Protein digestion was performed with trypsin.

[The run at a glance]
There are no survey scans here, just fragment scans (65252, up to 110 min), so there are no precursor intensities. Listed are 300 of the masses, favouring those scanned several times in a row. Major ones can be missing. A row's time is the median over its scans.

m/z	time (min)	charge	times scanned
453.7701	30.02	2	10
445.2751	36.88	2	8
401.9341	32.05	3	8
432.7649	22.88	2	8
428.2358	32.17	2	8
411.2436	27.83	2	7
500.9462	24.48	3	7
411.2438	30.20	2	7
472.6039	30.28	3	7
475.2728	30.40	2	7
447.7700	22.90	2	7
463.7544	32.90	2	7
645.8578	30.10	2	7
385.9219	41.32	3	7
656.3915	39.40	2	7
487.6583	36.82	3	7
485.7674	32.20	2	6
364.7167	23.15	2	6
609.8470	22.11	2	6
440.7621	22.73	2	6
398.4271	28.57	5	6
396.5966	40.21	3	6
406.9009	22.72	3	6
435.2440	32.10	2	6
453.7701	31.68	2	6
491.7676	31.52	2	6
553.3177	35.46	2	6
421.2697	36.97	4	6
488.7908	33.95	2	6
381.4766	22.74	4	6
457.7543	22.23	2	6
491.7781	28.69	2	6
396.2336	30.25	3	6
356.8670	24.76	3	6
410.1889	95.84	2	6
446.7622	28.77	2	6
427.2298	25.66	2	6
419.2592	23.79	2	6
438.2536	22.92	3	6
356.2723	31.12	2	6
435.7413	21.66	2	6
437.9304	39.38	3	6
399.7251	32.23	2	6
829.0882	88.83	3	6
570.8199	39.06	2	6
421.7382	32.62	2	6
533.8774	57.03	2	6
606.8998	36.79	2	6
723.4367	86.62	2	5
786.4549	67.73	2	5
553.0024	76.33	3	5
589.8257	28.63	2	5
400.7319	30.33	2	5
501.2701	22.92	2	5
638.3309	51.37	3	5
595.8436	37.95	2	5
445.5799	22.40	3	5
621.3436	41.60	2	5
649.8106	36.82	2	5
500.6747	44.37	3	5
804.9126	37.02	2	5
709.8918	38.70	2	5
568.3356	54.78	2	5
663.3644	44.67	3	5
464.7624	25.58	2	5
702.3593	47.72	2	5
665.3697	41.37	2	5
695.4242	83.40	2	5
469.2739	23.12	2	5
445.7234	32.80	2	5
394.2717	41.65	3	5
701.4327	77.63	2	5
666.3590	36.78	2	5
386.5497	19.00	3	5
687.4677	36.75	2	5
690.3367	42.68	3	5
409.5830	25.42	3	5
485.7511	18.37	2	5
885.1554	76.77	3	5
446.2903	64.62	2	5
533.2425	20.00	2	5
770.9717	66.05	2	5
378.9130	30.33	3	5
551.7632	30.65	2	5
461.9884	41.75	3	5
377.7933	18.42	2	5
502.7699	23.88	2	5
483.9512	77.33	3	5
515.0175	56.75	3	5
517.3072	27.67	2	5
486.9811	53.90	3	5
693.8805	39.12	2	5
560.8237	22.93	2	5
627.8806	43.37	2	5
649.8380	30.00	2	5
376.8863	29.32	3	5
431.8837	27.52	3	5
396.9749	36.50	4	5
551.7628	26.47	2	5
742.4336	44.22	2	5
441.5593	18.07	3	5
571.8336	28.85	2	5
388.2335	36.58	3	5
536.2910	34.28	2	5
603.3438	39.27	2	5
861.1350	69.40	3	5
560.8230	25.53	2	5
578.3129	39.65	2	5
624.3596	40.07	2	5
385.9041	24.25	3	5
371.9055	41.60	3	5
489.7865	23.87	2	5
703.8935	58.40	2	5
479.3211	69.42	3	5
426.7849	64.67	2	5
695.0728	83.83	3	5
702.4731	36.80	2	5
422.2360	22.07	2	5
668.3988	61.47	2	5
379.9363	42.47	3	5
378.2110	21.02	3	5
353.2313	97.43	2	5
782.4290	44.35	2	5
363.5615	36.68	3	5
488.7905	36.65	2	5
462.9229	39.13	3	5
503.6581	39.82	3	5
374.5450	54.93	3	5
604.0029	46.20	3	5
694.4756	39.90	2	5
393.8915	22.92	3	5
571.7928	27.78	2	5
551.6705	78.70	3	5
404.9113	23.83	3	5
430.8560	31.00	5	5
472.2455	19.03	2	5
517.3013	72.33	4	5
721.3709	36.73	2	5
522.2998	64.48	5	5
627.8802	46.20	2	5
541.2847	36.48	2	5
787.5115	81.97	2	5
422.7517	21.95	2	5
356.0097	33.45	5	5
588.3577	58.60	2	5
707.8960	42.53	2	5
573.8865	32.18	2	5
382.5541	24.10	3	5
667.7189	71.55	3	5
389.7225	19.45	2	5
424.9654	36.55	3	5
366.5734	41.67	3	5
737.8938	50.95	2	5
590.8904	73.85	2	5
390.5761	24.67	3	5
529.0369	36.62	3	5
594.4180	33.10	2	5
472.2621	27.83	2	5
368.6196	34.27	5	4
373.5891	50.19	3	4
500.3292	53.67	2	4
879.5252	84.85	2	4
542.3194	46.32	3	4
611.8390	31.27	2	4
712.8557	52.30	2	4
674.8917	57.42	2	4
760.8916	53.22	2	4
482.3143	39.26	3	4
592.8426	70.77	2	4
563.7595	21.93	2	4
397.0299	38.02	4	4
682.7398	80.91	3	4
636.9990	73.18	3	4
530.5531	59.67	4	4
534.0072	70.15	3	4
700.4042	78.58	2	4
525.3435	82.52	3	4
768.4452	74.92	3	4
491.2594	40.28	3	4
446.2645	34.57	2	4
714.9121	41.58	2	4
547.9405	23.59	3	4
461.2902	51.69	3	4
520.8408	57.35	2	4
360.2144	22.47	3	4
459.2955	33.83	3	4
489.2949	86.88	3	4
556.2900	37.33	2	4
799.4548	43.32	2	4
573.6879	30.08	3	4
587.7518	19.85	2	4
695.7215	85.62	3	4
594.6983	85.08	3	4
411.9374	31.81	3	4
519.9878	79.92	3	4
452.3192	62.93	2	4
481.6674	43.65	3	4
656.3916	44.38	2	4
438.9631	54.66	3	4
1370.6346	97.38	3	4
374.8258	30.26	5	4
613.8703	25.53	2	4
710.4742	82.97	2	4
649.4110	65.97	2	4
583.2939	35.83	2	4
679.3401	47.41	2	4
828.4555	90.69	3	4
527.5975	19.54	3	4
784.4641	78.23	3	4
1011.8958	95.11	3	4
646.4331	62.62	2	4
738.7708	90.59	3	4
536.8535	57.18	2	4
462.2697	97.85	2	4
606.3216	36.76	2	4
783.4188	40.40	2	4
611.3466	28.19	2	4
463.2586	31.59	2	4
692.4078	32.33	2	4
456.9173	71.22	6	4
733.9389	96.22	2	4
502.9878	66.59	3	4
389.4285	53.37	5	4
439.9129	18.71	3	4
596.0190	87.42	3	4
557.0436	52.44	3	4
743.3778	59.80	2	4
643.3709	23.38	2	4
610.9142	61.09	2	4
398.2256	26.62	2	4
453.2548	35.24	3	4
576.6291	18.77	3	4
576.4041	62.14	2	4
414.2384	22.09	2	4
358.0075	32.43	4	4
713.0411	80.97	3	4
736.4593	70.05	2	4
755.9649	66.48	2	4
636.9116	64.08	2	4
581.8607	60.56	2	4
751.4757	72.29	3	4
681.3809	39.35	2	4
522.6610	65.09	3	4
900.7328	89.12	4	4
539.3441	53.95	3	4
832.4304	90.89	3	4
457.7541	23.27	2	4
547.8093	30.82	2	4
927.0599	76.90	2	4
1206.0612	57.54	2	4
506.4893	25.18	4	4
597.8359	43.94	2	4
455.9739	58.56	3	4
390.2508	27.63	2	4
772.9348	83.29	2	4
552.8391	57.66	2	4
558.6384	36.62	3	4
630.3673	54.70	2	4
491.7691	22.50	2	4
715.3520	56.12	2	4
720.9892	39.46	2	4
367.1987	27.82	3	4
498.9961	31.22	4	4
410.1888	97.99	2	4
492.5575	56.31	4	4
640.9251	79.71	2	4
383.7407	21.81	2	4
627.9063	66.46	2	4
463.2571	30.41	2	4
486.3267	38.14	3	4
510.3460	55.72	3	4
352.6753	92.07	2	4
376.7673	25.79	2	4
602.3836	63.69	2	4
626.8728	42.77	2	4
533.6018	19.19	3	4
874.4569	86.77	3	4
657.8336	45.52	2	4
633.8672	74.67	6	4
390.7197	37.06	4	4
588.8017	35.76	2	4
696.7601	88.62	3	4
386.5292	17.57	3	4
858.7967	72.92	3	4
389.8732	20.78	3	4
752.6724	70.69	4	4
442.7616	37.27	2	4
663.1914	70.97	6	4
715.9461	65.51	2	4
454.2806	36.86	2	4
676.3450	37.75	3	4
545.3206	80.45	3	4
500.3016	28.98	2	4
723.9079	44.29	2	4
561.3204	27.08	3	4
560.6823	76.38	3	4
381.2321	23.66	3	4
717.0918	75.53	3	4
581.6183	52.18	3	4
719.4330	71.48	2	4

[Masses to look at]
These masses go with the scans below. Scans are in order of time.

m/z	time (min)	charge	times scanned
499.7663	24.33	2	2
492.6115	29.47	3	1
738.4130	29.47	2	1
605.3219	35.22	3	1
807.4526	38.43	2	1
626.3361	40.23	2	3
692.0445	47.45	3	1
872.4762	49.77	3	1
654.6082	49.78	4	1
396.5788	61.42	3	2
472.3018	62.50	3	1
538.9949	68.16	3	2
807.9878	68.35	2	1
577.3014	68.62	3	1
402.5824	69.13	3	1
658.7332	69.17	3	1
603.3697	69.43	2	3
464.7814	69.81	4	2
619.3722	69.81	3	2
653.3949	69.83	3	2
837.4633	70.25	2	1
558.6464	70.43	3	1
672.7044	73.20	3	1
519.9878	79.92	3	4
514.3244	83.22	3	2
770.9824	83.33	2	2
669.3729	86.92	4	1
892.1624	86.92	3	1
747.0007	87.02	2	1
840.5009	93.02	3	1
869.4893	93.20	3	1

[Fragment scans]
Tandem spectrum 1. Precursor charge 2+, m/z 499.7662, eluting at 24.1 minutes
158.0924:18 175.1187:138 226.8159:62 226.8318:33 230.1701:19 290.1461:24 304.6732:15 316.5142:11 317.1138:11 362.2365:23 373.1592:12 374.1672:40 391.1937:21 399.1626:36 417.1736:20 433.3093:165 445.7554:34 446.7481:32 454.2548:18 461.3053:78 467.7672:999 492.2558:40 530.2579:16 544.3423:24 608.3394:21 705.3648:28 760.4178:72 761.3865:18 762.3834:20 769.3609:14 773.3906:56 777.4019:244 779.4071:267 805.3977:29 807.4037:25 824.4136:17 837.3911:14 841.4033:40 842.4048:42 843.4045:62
Marked peaks: no assignments
Suggested sequence: unknown

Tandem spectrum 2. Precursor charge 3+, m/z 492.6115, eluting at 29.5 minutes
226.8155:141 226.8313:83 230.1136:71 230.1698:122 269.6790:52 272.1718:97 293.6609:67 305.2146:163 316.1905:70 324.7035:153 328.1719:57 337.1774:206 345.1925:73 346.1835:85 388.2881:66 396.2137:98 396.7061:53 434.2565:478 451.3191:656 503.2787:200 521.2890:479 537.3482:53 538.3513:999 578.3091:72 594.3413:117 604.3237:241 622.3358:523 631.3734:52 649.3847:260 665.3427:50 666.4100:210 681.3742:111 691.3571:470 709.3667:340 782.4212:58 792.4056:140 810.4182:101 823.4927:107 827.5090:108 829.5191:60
Marked peaks: 451.32 is y1 +K(+304.21); 538.35 is y2 +S; 269.68 is y2++; 666.41 is y3 +Q; 434.26 is b1 +(+304.21)-E; 521.29 is b2 +S; 622.34 is b3 +T; 709.37 is b4 +S; 810.42 is b5 +T; 649.38 is y3-NH3; 324.70 is y3-H2O++; 503.28 is b2-H2O; 604.32 is b3-H2O; 691.36 is b4-H2O; 792.41 is b5-H2O; 594.34 is a3; 681.37 is a4; 782.42 is a5; 230.11 is int(TQ); 305.21 is whole tag
Suggested sequence: (+304.21)-ESTSTQSK(+304.21) (0.99)

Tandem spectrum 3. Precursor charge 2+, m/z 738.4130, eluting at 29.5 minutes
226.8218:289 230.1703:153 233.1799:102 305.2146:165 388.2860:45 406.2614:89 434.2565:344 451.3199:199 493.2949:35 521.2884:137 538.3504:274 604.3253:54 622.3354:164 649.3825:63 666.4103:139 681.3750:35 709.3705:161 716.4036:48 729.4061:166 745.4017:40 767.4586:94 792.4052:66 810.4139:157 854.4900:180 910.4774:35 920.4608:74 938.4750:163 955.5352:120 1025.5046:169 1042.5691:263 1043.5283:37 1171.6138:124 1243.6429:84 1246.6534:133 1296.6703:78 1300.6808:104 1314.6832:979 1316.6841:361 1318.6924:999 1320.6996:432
Same neutral mass as scan 2, in a different charge state and at about the same time. The peaks in common include that scan's b1, b2, b3, b4, b5, y1, y2 and y3.
Marked peaks: 451.32 is y1 +K(+304.21); 538.35 is y2 +S; 666.41 is y3 +Q; 767.46 is y4 +T; 854.49 is y5 +S; 955.54 is y6 +T; 1042.57 is y7 +S; 434.26 is b1 +(+304.21)-E; 521.29 is b2 +S; 622.34 is b3 +T; 709.37 is b4 +S; 810.41 is b5 +T; 938.48 is b6 +Q; 1025.50 is b7 +S; 649.38 is y3-NH3; 604.33 is b3-H2O; 792.41 is b5-H2O; 920.46 is b6-H2O; 406.26 is a1; 493.29 is a2; 681.38 is a4; 910.48 is a6; 729.41 is precursor-H2O++; 305.21 is whole tag
Suggested sequence: (+304.21)-ESTSTQSK(+304.21) (0.99)

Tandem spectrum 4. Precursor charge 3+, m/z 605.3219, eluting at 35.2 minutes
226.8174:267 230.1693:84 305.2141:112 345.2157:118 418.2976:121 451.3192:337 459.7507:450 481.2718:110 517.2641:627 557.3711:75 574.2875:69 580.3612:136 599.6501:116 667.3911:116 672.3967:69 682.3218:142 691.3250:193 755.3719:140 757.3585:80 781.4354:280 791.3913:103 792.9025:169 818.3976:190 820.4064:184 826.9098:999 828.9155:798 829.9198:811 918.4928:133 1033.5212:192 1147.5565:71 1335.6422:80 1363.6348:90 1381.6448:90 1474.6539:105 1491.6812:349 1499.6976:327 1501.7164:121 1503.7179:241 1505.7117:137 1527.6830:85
Marked peaks: 451.32 is y1 +K(+304.21); 580.36 is y2 +E; 667.39 is y3 +S; 781.44 is y4 +N; 418.30 is b1 +(+304.21)-L; 345.22 is b3++ +RD; 918.49 is b5 +ND; 459.75 is b5++; 1033.52 is b6 +D; 517.26 is b6++; 1147.56 is b7 +N; 574.29 is b7++; 1363.63 is b9 +SE; 682.32 is b9++; 557.37 is b2-NH3; 672.40 is b3-NH3; 1335.64 is a9; 599.65 is precursor-NH3+++; 305.21 is whole tag
Suggested sequence: (+304.21)-LRDNDDNSEK(+304.21) (0.99)

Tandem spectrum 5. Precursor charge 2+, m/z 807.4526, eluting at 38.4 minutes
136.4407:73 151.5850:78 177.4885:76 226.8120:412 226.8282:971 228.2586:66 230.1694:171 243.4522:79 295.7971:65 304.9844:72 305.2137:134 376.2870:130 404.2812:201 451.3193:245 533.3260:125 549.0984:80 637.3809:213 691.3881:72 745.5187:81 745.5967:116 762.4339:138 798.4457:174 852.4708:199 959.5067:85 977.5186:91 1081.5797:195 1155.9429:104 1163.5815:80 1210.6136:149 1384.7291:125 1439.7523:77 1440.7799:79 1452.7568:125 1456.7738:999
Marked peaks: 451.32 is y1 +K(+304.21); 637.38 is y3 +GQ(+0.98); 852.47 is y5 +SQ; 1081.58 is y8 +GTA; 1210.61 is y9 +E; 404.28 is b1 +(+304.21)-V; 533.33 is b2 +E; 691.39 is b4 +GT; 762.43 is b5 +A; 977.52 is b7 +SQ; 1163.58 is b9 +GQ(+0.98); 959.51 is b7-H2O; 376.29 is a1; 798.45 is precursor-H2O++; 305.21 is whole tag
Suggested sequence: (+304.21)-VEGTASQGQ(+0.98)K(+304.21) (0.95)

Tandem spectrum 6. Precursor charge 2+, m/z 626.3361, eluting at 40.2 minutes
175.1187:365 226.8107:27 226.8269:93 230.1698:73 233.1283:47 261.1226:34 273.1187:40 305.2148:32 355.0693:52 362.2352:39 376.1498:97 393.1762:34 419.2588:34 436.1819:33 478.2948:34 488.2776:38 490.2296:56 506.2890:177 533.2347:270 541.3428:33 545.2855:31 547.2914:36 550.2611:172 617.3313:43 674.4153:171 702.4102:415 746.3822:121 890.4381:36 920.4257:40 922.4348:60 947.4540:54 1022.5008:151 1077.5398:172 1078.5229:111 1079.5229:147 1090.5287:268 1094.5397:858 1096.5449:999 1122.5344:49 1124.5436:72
Marked peaks: 175.12 is y1 +R; 550.26 is y4 +PYD; 746.38 is y6 +PV; 890.44 is y8 +GS; 362.24 is b1 +(+304.21)-G; 419.26 is b2 +G; 506.29 is b3 +S; 702.41 is b5 +PV; 273.12 is y2-NH3; 436.18 is y3-NH3; 533.23 is y4-NH3; 488.28 is b3-H2O; 478.29 is a3; 674.42 is a5; 617.33 is precursor-H2O++; 376.15 is int(PYD); 305.21 is whole tag
Suggested sequence: (+304.21)-GGSPVPYDR (0.99)

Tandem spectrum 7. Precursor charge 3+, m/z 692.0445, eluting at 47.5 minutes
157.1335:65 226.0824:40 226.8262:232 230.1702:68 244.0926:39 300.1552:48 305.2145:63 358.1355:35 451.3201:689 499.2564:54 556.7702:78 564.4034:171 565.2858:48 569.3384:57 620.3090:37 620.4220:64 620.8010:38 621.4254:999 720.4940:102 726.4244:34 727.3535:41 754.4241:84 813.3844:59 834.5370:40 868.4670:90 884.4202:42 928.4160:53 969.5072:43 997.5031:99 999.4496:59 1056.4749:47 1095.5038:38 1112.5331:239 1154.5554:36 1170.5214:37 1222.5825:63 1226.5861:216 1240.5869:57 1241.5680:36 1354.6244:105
Marked peaks: 451.32 is y1 +K(+304.21); 564.40 is y2 +I; 621.43 is y3 +G; 720.49 is y4 +V; 834.54 is y5 +N; 300.16 is b3 +LAD; 569.34 is b5 +LR; 754.42 is b7 +GQ; 868.47 is b8 +N; 997.50 is b9 +E; 499.26 is b9++; 1112.53 is b10 +D; 556.77 is b10++; 1240.59 is b11 +Q; 620.80 is b11++; 1354.62 is b12 +N; 727.35 is b13++ +V; 1095.50 is b10-NH3; 1222.58 is b11-H2O; 157.13 is a2; 726.42 is a7; 969.51 is a9; 226.08 is int(NE-H2O); 244.09 is int(NE); 358.14 is int(DQN); 305.21 is whole tag
Suggested sequence: LADLRGQNEDQNVGIK(+304.21) (0.99)

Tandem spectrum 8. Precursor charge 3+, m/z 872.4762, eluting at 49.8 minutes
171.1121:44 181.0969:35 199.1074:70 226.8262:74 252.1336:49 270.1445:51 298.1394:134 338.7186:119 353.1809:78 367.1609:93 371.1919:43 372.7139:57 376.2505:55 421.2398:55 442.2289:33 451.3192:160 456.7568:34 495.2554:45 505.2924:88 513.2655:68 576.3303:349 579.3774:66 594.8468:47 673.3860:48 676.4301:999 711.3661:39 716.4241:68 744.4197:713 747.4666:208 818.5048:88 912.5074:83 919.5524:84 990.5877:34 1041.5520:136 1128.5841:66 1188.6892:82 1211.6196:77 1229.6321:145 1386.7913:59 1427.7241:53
Marked peaks: 451.32 is y1 +K(+304.21); 579.38 is y2 +Q; 676.43 is y3 +P; 338.72 is y3++; 747.47 is y4 +A; 818.50 is y5 +A; 919.55 is y6 +T; 990.59 is y7 +A; 1188.69 is y9 +PT; 594.85 is y9++; 1386.79 is y11 +PT; 376.25 is b1 +(+304.21)-A; 505.29 is b2 +E; 576.33 is b3 +A; 673.39 is b4 +P; 744.42 is b5 +A; 912.51 is b7 +PA; 1041.55 is b8 +E; 1128.58 is b9 +S; 1229.63 is b10 +T; 1427.72 is b12 +PT; 1211.62 is b10-H2O; 716.42 is a5; 171.11 is int(TP-CO); 181.10 is int(TP-H2O); 199.11 is int(TP); 252.13 is int(PTA-H2O); 270.14 is int(PTA); 298.14 is int(EAP); 371.19 is int(TPTA); 442.23 is int(PTATA); 513.27 is int(PTATAA)
Suggested sequence: (+304.21)-AEAPAPAESTPTPTATAAPQK(+304.21) (0.99)

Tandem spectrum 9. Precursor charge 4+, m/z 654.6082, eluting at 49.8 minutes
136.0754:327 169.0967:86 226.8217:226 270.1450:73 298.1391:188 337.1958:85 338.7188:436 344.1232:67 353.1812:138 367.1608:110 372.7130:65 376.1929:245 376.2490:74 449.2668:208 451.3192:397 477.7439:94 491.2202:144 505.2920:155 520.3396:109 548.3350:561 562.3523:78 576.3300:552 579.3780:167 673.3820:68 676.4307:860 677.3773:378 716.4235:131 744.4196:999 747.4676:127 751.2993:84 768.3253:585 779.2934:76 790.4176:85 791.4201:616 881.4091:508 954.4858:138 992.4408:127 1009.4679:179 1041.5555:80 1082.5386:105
Same neutral mass as scan 8, at another charge and at about the same time. Recurring here: scan 8's b4, b5, b8, y1, y2, y3, y3++ and y4.
Marked peaks: 451.32 is y1 +K(+304.21); 579.38 is y2 +Q; 676.43 is y3 +P; 338.72 is y3++; 747.47 is y4 +A; 376.25 is b1 +(+304.21)-A; 505.29 is b2 +E; 576.33 is b3 +A; 673.38 is b4 +P; 744.42 is b5 +A; 1041.56 is b8 +PAE; 562.35 is y2-NH3; 548.34 is a3; 716.42 is a5; 169.10 is int(AP); 270.15 is int(PTA); 298.14 is int(EAP)
Suggested sequence: (+304.21)-AEAPAPAESTPTPTATAAPQK(+304.21) (0.99)
Likely co-fragmented peptide: (+304.21)-SGVENYQINYDSNR (3+, m/z 654.99): 376.19 is y3; 449.27 is b2; 491.22 is y4; 677.38 is b4; 768.33 is y6; 791.42 is b5; 881.41 is y7; 954.49 is b6; 1009.47 is y8; 1082.54 is b7

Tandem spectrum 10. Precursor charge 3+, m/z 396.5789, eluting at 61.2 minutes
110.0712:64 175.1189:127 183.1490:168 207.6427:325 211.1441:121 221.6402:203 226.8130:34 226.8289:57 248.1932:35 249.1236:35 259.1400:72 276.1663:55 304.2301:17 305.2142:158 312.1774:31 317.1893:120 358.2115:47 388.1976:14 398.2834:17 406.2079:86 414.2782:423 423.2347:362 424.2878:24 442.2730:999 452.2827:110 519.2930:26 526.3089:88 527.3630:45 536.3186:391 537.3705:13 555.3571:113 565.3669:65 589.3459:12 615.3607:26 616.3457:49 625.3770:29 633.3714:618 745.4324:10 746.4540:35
Marked peaks: 175.12 is y1 +R; 276.17 is y2 +T; 423.23 is y3 +F; 536.32 is y4 +L; 633.37 is y5 +P; 317.19 is y5++; 746.45 is y6 +L; 442.27 is b1 +(+304.21)-H; 221.64 is b1++; 555.36 is b2 +L; 259.14 is y2-NH3; 406.21 is y3-NH3; 519.29 is y4-NH3; 615.36 is y5-H2O; 616.35 is y5-NH3; 414.28 is a1; 527.36 is a2; 183.15 is int(LP-CO); 211.14 is int(LP); 249.12 is int(FT); 358.21 is int(PLF); 110.07 is H immonium; 305.21 is whole tag
Suggested sequence: (+304.21)-HLPLFTR (0.99)

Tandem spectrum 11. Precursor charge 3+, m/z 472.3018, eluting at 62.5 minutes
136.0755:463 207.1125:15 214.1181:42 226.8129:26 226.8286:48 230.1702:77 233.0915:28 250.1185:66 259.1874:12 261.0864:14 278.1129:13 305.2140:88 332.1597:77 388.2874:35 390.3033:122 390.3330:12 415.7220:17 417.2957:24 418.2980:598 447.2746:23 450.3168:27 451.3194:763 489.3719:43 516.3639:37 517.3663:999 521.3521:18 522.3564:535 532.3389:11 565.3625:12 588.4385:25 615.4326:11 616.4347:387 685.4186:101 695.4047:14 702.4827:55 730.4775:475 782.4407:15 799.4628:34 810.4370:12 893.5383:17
Marked peaks: 451.32 is y1 +K(+304.21); 522.36 is y2 +A; 685.42 is y3 +Y; 799.46 is y4 +N; 418.30 is b1 +(+304.21)-I; 517.37 is b2 +V; 616.43 is b3 +V; 730.48 is b4 +N; 893.54 is b5 +Y; 782.44 is y4-NH3; 390.30 is a1; 489.37 is a2; 588.44 is a3; 702.48 is a4; 214.12 is int(VN); 250.12 is int(NY-CO); 278.11 is int(NY); 136.08 is Y immonium; 305.21 is whole tag
Suggested sequence: (+304.21)-IVVNYAK(+304.21) (0.99)

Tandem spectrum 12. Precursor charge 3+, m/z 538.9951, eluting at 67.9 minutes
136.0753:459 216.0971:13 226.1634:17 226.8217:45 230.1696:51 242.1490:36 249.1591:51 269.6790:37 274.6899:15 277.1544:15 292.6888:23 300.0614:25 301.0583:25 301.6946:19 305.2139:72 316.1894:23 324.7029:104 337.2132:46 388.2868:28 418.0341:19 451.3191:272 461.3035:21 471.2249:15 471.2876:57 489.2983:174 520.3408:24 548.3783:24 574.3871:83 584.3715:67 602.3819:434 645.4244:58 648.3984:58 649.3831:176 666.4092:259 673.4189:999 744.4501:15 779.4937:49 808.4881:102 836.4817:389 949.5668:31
Marked peaks: 451.32 is y1 +K(+304.21); 226.16 is y1++; 269.68 is y2++ +S; 666.41 is y3 +Q; 779.49 is y4 +L; 489.30 is b2 +(+304.21)-PS; 602.38 is b3 +L; 673.42 is b4 +A; 836.48 is b5 +Y; 949.57 is b6 +L; 520.34 is y2-H2O; 648.40 is y3-H2O; 649.38 is y3-NH3; 324.70 is y3-H2O++; 471.29 is b2-H2O; 584.37 is b3-H2O; 461.30 is a2; 574.39 is a3; 645.42 is a4; 808.49 is a5; 216.10 is int(QS); 242.15 is int(LQ); 249.16 is int(YL-CO); 277.15 is int(YL); 136.08 is Y immonium; 305.21 is whole tag
Suggested sequence: (+304.21)-PSLAYLQSK(+304.21) (0.70); alternatively (+304.21)-PSIAYLQSK(+304.21) (0.25)
I/L variants: identical fragment masses.

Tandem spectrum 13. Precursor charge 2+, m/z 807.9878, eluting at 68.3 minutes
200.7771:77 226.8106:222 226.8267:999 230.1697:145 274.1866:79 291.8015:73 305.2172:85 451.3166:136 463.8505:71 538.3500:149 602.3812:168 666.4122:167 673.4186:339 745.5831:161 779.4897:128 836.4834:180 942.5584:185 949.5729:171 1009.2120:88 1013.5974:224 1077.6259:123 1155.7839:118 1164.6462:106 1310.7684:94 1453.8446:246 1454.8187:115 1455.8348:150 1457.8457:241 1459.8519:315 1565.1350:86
Marked peaks: 451.32 is y1 +K(+304.21); 538.35 is y2 +S; 666.41 is y3 +Q; 779.49 is y4 +L; 942.56 is y5 +Y; 1013.60 is y6 +A; 602.38 is b3 +(+304.21)-PSL; 673.42 is b4 +A; 836.48 is b5 +Y; 949.57 is b6 +L; 1077.63 is b7 +Q; 1164.65 is b8 +S
Suggested sequence: (+304.21)-PSLAYLQSK(+304.21) (0.70); alternatively (+304.21)-PSIAYLQSK(+304.21) (0.25)
I/L variants: identical fragment masses.

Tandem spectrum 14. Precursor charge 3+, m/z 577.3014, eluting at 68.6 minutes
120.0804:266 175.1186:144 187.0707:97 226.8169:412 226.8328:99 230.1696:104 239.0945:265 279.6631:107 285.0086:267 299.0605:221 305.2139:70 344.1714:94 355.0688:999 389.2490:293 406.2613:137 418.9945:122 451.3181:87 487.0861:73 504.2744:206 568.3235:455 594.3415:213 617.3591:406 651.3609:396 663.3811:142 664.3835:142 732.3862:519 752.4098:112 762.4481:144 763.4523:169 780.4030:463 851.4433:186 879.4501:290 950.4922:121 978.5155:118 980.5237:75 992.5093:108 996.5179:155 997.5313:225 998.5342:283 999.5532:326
Marked peaks: 175.12 is y1 +R; 389.25 is y3 +TL; 504.27 is y4 +D; 617.36 is y5 +L; 732.39 is y6 +D; 879.45 is y7 +F; 950.49 is y8 +A; 406.26 is b1 +(+304.21)-T; 594.34 is b3 +ST; 651.36 is b4 +G; 780.40 is b5 +E; 851.44 is b6 +A; 752.41 is a5; 120.08 is F immonium; 305.21 is whole tag
Suggested sequence: (+304.21)-TSTGEAFDLDTLR (0.99)

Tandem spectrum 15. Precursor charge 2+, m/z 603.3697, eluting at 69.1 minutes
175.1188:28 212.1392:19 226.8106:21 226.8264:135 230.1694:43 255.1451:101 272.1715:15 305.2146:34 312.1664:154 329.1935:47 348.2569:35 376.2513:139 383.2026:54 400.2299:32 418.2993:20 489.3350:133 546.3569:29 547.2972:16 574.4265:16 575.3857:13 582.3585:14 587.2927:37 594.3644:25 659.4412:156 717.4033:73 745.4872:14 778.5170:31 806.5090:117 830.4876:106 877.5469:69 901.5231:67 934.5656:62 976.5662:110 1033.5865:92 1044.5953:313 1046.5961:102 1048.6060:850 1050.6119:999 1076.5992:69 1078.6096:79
Marked peaks: 175.12 is y1 +R; 272.17 is y2 +P; 329.19 is y3 +G; 400.23 is y4 +A; 547.30 is y5 +F; 717.40 is y7 +IG; 830.49 is y8 +L; 376.25 is b1 +(+304.21)-A; 489.34 is b2 +L; 659.44 is b4 +IG; 806.51 is b5 +F; 877.55 is b6 +A; 934.57 is b7 +G; 255.15 is y2-NH3; 312.17 is y3-NH3; 383.20 is y4-NH3; 587.29 is y6-NH3; 348.26 is a1; 574.43 is a3; 778.52 is a5; 594.36 is precursor-H2O++; 305.21 is whole tag
Suggested sequence: (+304.21)-ALIGFAGPR (0.99)

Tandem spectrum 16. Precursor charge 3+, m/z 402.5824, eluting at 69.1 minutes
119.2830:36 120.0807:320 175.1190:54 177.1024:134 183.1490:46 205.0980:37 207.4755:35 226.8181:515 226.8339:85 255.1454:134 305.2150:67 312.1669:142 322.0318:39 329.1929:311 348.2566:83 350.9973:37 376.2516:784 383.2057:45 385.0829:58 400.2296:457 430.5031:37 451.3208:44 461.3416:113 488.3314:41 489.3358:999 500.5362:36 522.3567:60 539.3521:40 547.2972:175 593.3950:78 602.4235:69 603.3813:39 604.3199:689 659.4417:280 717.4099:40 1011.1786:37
Same neutral mass as scan 15, in a different charge state and at about the same time. Recurring here: that scan's b1, b2, b4, y1, y3, y4, y5 and y7.
Marked peaks: 175.12 is y1 +R; 329.19 is y3 +GP; 400.23 is y4 +A; 547.30 is y5 +F; 604.32 is y6 +G; 717.41 is y7 +I; 376.25 is b1 +(+304.21)-A; 489.34 is b2 +L; 602.42 is b3 +I; 659.44 is b4 +G; 255.15 is y2-NH3; 312.17 is y3-NH3; 383.21 is y4-NH3; 348.26 is a1; 461.34 is a2; 177.10 is int(GF-CO); 205.10 is int(GF); 120.08 is F immonium; 305.22 is whole tag
Suggested sequence: (+304.21)-ALIGFAGPR (0.99)

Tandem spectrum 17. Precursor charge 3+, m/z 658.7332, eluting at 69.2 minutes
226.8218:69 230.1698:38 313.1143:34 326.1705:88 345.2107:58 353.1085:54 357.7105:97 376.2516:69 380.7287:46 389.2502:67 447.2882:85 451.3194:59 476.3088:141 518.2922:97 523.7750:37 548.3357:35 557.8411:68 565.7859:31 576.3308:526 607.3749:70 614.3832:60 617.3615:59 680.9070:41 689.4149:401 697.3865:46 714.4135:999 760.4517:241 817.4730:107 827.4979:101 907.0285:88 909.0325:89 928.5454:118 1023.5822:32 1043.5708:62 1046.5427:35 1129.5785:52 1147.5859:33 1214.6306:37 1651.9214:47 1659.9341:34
Marked peaks: 451.32 is y1 +K(+304.21); 614.38 is y2 +Y; 1023.58 is y5 +YVF; 476.31 is b3++ +(+304.21)-K(+304.21)VD; 557.84 is b4++ +Y; 607.37 is b5++ +V; 680.91 is b6++ +F
Suggested sequence: (+304.21)-K(+304.21)VDYVFYK(+304.21) (0.90)
Likely co-fragmented peptide: (+304.21)-AAELAGNDTIPVEITR (3+, m/z 658.70): 389.25 is y3; 447.29 is b2; 518.29 is y4; 576.33 is b3; 617.36 is y5; 689.41 is b4; 714.41 is y6; 760.45 is b5; 817.47 is b6; 827.50 is y7; 928.55 is y8; 1043.57 is y9; 1046.54 is b8; 1147.59 is b9; 1214.63 is y11

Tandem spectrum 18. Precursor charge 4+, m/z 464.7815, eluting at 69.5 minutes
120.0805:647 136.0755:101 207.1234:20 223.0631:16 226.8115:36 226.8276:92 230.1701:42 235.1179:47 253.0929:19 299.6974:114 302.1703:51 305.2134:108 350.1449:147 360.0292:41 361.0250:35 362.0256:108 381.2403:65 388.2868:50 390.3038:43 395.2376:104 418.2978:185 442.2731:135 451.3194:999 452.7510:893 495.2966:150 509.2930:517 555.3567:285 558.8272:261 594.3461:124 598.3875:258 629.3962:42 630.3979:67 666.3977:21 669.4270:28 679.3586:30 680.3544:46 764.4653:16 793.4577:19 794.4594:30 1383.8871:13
Marked peaks: 451.32 is y1 +K(+304.21); 598.39 is y2 +F; 299.70 is y2++; 669.43 is y3 +A; 442.27 is b1 +(+304.21)-H; 555.36 is b2 +L; 395.24 is b4++ +PH; 452.75 is b5++ +D; 302.17 is b5+++; 509.29 is b6++ +L; 558.83 is b7++ +V; 594.35 is b8++ +A; 207.12 is int(PH-CO); 235.12 is int(PH); 253.09 is int(HD); 350.14 is int(PHD); 120.08 is F immonium; 305.21 is whole tag
Suggested sequence: (+304.21)-HLPHDLVAAFK(+304.21) (0.99)

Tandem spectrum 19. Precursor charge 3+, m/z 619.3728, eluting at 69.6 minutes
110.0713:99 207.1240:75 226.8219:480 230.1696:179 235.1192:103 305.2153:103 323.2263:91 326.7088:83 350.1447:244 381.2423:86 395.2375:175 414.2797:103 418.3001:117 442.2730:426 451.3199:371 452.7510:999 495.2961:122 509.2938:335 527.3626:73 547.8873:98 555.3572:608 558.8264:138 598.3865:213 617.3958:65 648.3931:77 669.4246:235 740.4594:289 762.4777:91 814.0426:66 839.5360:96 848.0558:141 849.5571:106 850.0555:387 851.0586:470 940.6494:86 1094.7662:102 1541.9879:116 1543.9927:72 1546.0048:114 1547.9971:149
The same neutral mass as scan 18, in a different charge state and at about the same time. Shared peaks include that scan's b2, b4++, b5++, b6++, b7++, y1, y2 and y3.
Marked peaks: 451.32 is y1 +K(+304.21); 598.39 is y2 +F; 669.42 is y3 +A; 740.46 is y4 +A; 839.54 is y5 +V; 442.27 is b1 +(+304.21)-H; 555.36 is b2 +L; 326.71 is b3++ +P; 395.24 is b4++ +H; 452.75 is b5++ +D; 509.29 is b6++ +L; 558.83 is b7++ +V; 414.28 is a1; 527.36 is a2; 207.12 is int(PH-CO); 235.12 is int(PH); 350.14 is int(PHD); 110.07 is H immonium; 305.22 is whole tag
Suggested sequence: (+304.21)-HLPHDLVAAFK(+304.21) (0.99)

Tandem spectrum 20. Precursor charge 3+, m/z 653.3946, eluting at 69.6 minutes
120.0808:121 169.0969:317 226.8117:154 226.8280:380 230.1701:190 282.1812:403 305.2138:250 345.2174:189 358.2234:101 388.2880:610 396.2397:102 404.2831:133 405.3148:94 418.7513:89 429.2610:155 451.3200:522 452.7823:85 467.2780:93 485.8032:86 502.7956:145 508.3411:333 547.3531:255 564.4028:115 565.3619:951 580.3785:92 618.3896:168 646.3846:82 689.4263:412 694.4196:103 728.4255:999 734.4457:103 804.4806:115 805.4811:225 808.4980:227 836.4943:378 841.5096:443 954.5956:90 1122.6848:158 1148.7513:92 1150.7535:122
Marked peaks: 451.32 is y1 +K(+304.21); 508.34 is y2 +G; 565.36 is y3 +G; 728.43 is y4 +Y; 841.51 is y5 +I; 954.60 is y6 +I; 1122.68 is y8 +PA; 689.43 is b4; 345.22 is b4++; 836.49 is b5 +F; 418.75 is b5++; 467.28 is b6++ +P; 502.80 is b7++ +A; 547.35 is y3-H2O; 808.50 is a5; 169.10 is int(PA); 282.18 is int(PAI); 580.38 is int(K(+304.21)F); 618.39 is int(ANK(+304.21)); 694.42 is int(NK(+304.21)F); 120.08 is F immonium; 305.21 is whole tag
Suggested sequence: AANK(+304.21)FPAIIYGGK(+304.21) (0.99)

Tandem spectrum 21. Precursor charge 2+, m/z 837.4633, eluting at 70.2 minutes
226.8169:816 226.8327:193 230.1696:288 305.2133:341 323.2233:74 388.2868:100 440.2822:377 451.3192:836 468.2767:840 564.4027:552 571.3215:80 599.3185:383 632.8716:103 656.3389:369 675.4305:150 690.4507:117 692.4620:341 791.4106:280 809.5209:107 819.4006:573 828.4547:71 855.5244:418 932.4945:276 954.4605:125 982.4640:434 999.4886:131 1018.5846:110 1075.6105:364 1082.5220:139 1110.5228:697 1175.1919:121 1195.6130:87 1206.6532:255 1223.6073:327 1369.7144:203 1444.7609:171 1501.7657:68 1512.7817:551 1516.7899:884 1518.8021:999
Marked peaks: 451.32 is y1 +K(+304.21); 564.40 is y2 +L; 692.46 is y3 +Q; 855.52 is y4 +Y; 1018.58 is y5 +Y; 1075.61 is y6 +G; 1206.65 is y7 +M; 468.28 is b1 +(+304.21)-Y; 599.32 is b2 +M; 656.34 is b3 +G; 819.40 is b4 +Y; 982.46 is b5 +Y; 1110.52 is b6 +Q; 1223.61 is b7 +L; 675.43 is y3-NH3; 440.28 is a1; 571.32 is a2; 791.41 is a4; 1082.52 is a6; 1195.61 is a7; 828.45 is precursor-H2O++; 305.21 is whole tag
Suggested sequence: (+304.21)-YMGYYQLK(+304.21) (0.99)

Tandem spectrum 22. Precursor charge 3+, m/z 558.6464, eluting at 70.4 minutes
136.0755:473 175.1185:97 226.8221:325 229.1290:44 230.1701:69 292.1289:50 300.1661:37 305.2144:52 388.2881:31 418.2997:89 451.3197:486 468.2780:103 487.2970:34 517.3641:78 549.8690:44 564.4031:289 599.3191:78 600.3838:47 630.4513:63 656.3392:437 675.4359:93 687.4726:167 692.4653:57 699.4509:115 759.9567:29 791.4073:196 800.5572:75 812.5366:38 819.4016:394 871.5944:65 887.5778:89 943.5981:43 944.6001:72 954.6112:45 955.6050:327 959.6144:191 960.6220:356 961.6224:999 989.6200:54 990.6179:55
Same neutral mass as scan 21, at another charge and at about the same time. Shared peaks include that scan's b1, b2, b3, b4, y1, y2 and y3.
Marked peaks: 451.32 is y1 +K(+304.21); 564.40 is y2 +L; 692.47 is y3 +Q; 468.28 is b1 +(+304.21)-Y; 599.32 is b2 +M; 656.34 is b3 +G; 819.40 is b4 +Y; 675.44 is y3-NH3; 791.41 is a4; 136.08 is Y immonium; 305.21 is whole tag
Suggested sequence: (+304.21)-YMGYYQLK(+304.21) (0.99)
Likely co-fragmented peptide: (+304.21)-LVIGIAAR (2+, m/z 558.87): 175.12 is y1; 487.30 is y5; 517.36 is b2; 600.38 is y6; 630.45 is b3; 687.47 is b4; 699.45 is y7; 800.56 is b5; 871.59 is b6

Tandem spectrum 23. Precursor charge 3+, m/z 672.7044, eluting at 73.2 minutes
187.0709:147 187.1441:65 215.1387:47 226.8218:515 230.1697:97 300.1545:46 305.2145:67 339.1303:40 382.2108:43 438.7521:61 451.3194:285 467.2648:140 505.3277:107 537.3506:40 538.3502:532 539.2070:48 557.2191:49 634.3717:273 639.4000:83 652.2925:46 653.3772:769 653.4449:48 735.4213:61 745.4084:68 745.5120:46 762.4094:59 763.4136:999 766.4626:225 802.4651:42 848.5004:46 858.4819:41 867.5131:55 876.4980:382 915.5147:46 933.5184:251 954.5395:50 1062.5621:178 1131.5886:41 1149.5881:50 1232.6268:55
Marked peaks: 451.32 is y1 +K(+304.21); 538.35 is y2 +S; 653.38 is y3 +D; 766.46 is y4 +L; 867.51 is y5 +T; 954.54 is y6 +S; 505.33 is b2 +(+304.21)-SL; 634.37 is b3 +E; 763.41 is b4 +E; 876.50 is b5 +L; 933.52 is b6 +G; 1062.56 is b7 +E; 1149.59 is b8 +S; 745.41 is b4-H2O; 858.48 is b5-H2O; 915.51 is b6-H2O; 1131.59 is b8-H2O; 1232.63 is b9-H2O; 735.42 is a4; 848.50 is a5; 187.07 is int(GE); 187.14 is int(TL-CO); 215.14 is int(TL); 300.15 is int(ELG); 305.21 is whole tag
Suggested sequence: (+304.21)-SLEELGESTLDSK(+304.21) (0.99)

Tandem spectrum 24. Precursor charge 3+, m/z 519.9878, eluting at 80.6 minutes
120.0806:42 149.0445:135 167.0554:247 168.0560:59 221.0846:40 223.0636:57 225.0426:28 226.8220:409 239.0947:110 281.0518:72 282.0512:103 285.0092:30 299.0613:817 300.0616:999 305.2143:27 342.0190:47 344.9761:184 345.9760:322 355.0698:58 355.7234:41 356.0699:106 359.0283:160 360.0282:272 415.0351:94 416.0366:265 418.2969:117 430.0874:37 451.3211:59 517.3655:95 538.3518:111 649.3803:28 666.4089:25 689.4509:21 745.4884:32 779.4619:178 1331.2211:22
Marked peaks: 451.32 is y1 +K(+304.21); 538.35 is y2 +S; 666.41 is y3 +Q; 418.30 is b1 +(+304.21)-L; 517.37 is b2 +V; 779.46 is b4 +FD; 649.38 is y3-NH3; 120.08 is F immonium; 305.21 is whole tag
Suggested sequence: (+304.21)-LVFDLQSK(+304.21) (0.90)

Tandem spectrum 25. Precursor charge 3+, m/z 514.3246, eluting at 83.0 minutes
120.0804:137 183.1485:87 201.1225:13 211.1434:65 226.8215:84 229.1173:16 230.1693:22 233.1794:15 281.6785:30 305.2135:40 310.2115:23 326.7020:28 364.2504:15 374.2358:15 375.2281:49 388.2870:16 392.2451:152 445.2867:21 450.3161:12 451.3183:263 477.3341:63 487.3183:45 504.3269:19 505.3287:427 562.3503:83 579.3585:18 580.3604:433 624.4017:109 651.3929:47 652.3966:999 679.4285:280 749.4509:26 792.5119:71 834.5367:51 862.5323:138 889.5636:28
Marked peaks: 451.32 is y1 +K(+304.21); 580.36 is y2 +E; 679.43 is y3 +V; 792.51 is y4 +L; 889.56 is y5 +P; 445.29 is y5++; 392.25 is b1 +(+304.21)-S; 505.33 is b2 +I; 652.40 is b3 +F; 749.45 is b4 +P; 862.53 is b5 +L; 562.35 is y2-H2O; 281.68 is y2-H2O++; 487.32 is b2-H2O; 364.25 is a1; 477.33 is a2; 624.40 is a3; 834.54 is a5; 183.15 is int(PL-CO); 201.12 is int(VE-CO); 211.14 is int(PL); 229.12 is int(VE); 310.21 is int(PLV); 120.08 is F immonium; 305.21 is whole tag
Suggested sequence: (+304.21)-SIFPLVEK(+304.21) (0.99)

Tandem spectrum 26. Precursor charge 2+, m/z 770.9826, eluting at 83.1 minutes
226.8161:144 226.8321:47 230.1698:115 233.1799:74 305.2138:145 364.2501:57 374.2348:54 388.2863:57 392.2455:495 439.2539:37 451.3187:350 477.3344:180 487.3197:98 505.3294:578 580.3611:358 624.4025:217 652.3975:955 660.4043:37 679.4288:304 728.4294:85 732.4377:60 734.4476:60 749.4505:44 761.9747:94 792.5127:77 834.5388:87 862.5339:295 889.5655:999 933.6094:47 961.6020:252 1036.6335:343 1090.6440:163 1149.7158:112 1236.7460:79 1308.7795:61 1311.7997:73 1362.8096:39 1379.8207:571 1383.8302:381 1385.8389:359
Same neutral mass as scan 25, at another charge and at about the same time. Recurring here: that scan's b3, b4, b5, y1, y2, y3, y4 and y5.
Marked peaks: 451.32 is y1 +K(+304.21); 580.36 is y2 +E; 679.43 is y3 +V; 792.51 is y4 +L; 889.57 is y5 +P; 1036.63 is y6 +F; 1149.72 is y7 +I; 392.25 is b1 +(+304.21)-S; 505.33 is b2 +I; 652.40 is b3 +F; 749.45 is b4 +P; 862.53 is b5 +L; 961.60 is b6 +V; 1090.64 is b7 +E; 487.32 is b2-H2O; 364.25 is a1; 477.33 is a2; 624.40 is a3; 834.54 is a5; 933.61 is a6; 761.97 is precursor-H2O++; 439.25 is int(PLVE); 305.21 is whole tag
Suggested sequence: (+304.21)-SIFPLVEK(+304.21) (0.99)

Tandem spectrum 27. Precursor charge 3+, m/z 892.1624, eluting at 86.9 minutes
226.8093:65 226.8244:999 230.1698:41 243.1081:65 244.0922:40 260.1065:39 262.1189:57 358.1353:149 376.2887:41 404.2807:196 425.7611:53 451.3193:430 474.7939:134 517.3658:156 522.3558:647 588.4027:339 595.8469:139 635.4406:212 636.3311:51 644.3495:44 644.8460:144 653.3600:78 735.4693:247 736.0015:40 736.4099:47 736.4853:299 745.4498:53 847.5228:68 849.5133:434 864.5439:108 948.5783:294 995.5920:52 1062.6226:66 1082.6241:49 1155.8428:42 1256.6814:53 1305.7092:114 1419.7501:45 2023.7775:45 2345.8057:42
Marked peaks: 451.32 is y1 +K(+304.21); 522.36 is y2 +A; 635.44 is y3 +L; 736.49 is y4 +T; 864.54 is y5 +Q; 995.59 is y6 +M; 1082.62 is y7 +S; 1256.68 is y9 +SS; 404.28 is b1 +(+304.21)-V; 517.37 is b2 +I; 588.40 is b3 +A; 735.47 is b4 +F; 849.51 is b5 +N; 948.58 is b6 +V; 1062.62 is b7 +N; 1305.71 is b9 +QD; 847.52 is y5-NH3; 376.29 is a1; 243.11 is int(NQ); 244.09 is int(QD); 260.11 is int(MQ); 262.12 is int(FN); 358.14 is int(NQD)
Suggested sequence: (+304.21)-VIAFNVNQDISSSMQTLAK(+304.21) (0.99)

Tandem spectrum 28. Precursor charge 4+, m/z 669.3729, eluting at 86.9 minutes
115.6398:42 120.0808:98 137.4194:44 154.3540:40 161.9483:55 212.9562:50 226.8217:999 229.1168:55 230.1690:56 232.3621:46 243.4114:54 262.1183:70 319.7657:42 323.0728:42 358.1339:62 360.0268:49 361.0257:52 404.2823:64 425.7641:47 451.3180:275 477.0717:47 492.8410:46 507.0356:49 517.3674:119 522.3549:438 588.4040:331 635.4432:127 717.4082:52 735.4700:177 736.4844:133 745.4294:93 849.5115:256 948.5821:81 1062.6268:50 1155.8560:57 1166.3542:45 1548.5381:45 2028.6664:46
Same neutral mass as scan 27, at another charge and at about the same time. Shared peaks include that scan's b4, b5, b6, b7, y1, y2, y3 and y4.
Marked peaks: 451.32 is y1 +K(+304.21); 522.35 is y2 +A; 635.44 is y3 +L; 736.48 is y4 +T; 404.28 is b1 +(+304.21)-V; 517.37 is b2 +I; 588.40 is b3 +A; 735.47 is b4 +F; 849.51 is b5 +N; 948.58 is b6 +V; 1062.63 is b7 +N; 229.12 is int(DI); 262.12 is int(FN); 358.13 is int(NQD); 120.08 is F immonium
Suggested sequence: (+304.21)-VIAFNVNQDISSSMQTLAK(+304.21) (0.99)

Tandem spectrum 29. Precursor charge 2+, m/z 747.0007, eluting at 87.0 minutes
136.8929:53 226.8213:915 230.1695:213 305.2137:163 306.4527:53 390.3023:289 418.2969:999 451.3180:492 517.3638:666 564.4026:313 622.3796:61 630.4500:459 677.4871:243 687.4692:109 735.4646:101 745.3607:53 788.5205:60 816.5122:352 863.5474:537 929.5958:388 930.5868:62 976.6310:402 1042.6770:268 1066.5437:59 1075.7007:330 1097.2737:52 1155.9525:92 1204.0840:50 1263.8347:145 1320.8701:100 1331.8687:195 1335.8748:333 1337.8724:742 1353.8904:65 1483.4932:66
Marked peaks: 451.32 is y1 +K(+304.21); 564.40 is y2 +L; 677.49 is y3 +L; 863.55 is y5 +GE; 976.63 is y6 +I; 1075.70 is y7 +V; 418.30 is b1 +(+304.21)-I; 517.36 is b2 +V; 630.45 is b3 +I; 687.47 is b4 +G; 816.51 is b5 +E; 929.60 is b6 +L; 1042.68 is b7 +L; 788.52 is y4-H2O; 390.30 is a1; 305.21 is whole tag
Suggested sequence: (+304.21)-IVIGELLK(+304.21) (0.99)

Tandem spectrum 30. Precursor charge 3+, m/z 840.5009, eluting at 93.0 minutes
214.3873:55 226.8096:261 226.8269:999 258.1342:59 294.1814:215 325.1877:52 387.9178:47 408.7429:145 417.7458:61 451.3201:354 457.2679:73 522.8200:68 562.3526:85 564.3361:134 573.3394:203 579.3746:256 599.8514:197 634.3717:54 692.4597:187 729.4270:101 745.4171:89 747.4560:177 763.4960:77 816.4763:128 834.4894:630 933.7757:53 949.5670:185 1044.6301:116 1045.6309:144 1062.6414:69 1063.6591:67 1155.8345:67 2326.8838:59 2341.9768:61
Marked peaks: 451.32 is y1 +K(+304.21); 579.37 is y2 +Q; 692.46 is y3 +L; 763.50 is y4 +A; 949.57 is y6 +GE; 1062.64 is y7 +L; 634.37 is b3 +(+304.21)-ISE; 747.46 is b4 +L; 834.49 is b5 +S; 1044.63 is b7 +PI; 562.35 is y2-NH3; 1045.63 is y7-NH3; 522.82 is y7-H2O++; 729.43 is y11-H2O++; 816.48 is b5-H2O
Suggested sequence: (+304.21)-ISELSPITAQILGEALQK(+304.21) (0.99)

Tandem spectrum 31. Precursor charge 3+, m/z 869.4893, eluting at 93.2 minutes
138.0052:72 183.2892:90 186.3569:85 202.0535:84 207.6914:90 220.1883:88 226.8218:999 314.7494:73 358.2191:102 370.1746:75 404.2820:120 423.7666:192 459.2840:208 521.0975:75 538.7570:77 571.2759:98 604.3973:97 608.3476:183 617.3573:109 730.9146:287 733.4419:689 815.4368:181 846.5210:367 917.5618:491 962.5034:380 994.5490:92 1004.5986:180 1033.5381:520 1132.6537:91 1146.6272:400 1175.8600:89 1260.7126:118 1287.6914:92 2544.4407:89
Marked peaks: 815.44 is y8; 962.50 is y9 +F; 1033.54 is y10 +A; 1146.63 is y11 +L; 404.28 is b1 +(+304.21)-V; 604.40 is b3 +IS; 733.44 is b4 +E; 846.52 is b5 +I; 917.56 is b6 +A; 1004.60 is b7 +S; 1132.65 is b8 +Q
Suggested sequence: (+304.21)-VISEIASQTNLLAFNAAIEAAR (0.99)

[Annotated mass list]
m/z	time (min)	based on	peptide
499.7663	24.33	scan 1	unknown
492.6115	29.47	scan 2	(+304.21)-ESTSTQSK(+304.21)
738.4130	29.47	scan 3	(+304.21)-ESTSTQSK(+304.21)
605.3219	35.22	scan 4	(+304.21)-LRDNDDNSEK(+304.21)
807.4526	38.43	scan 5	(+304.21)-VEGTASQGQ(+0.98)K(+304.21)
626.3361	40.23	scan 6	(+304.21)-GGSPVPYDR
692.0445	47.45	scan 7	LADLRGQNEDQNVGIK(+304.21)
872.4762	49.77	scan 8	(+304.21)-AEAPAPAESTPTPTATAAPQK(+304.21)
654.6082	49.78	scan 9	(+304.21)-AEAPAPAESTPTPTATAAPQK(+304.21)
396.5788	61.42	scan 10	(+304.21)-HLPLFTR
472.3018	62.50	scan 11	(+304.21)-IVVNYAK(+304.21)
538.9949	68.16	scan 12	(+304.21)-PSLAYLQSK(+304.21) (I or L uncertain)
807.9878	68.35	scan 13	(+304.21)-PSLAYLQSK(+304.21) (I or L uncertain)
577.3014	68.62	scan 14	(+304.21)-TSTGEAFDLDTLR
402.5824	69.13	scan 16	(+304.21)-ALIGFAGPR
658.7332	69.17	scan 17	(+304.21)-K(+304.21)VDYVFYK(+304.21)
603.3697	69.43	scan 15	(+304.21)-ALIGFAGPR
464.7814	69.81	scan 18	(+304.21)-HLPHDLVAAFK(+304.21)
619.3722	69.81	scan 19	(+304.21)-HLPHDLVAAFK(+304.21)
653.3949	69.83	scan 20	AANK(+304.21)FPAIIYGGK(+304.21)
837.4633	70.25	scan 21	(+304.21)-YMGYYQLK(+304.21)
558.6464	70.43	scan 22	(+304.21)-YMGYYQLK(+304.21)
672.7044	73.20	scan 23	(+304.21)-SLEELGESTLDSK(+304.21)
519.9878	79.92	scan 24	(+304.21)-LVFDLQSK(+304.21)
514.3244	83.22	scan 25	(+304.21)-SIFPLVEK(+304.21)
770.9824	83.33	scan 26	(+304.21)-SIFPLVEK(+304.21)
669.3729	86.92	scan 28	(+304.21)-VIAFNVNQDISSSMQTLAK(+304.21)
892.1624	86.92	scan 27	(+304.21)-VIAFNVNQDISSSMQTLAK(+304.21)
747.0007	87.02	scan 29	(+304.21)-IVIGELLK(+304.21)
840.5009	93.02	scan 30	(+304.21)-ISELSPITAQILGEALQK(+304.21)
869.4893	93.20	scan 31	(+304.21)-VISEIASQTNLLAFNAAIEAAR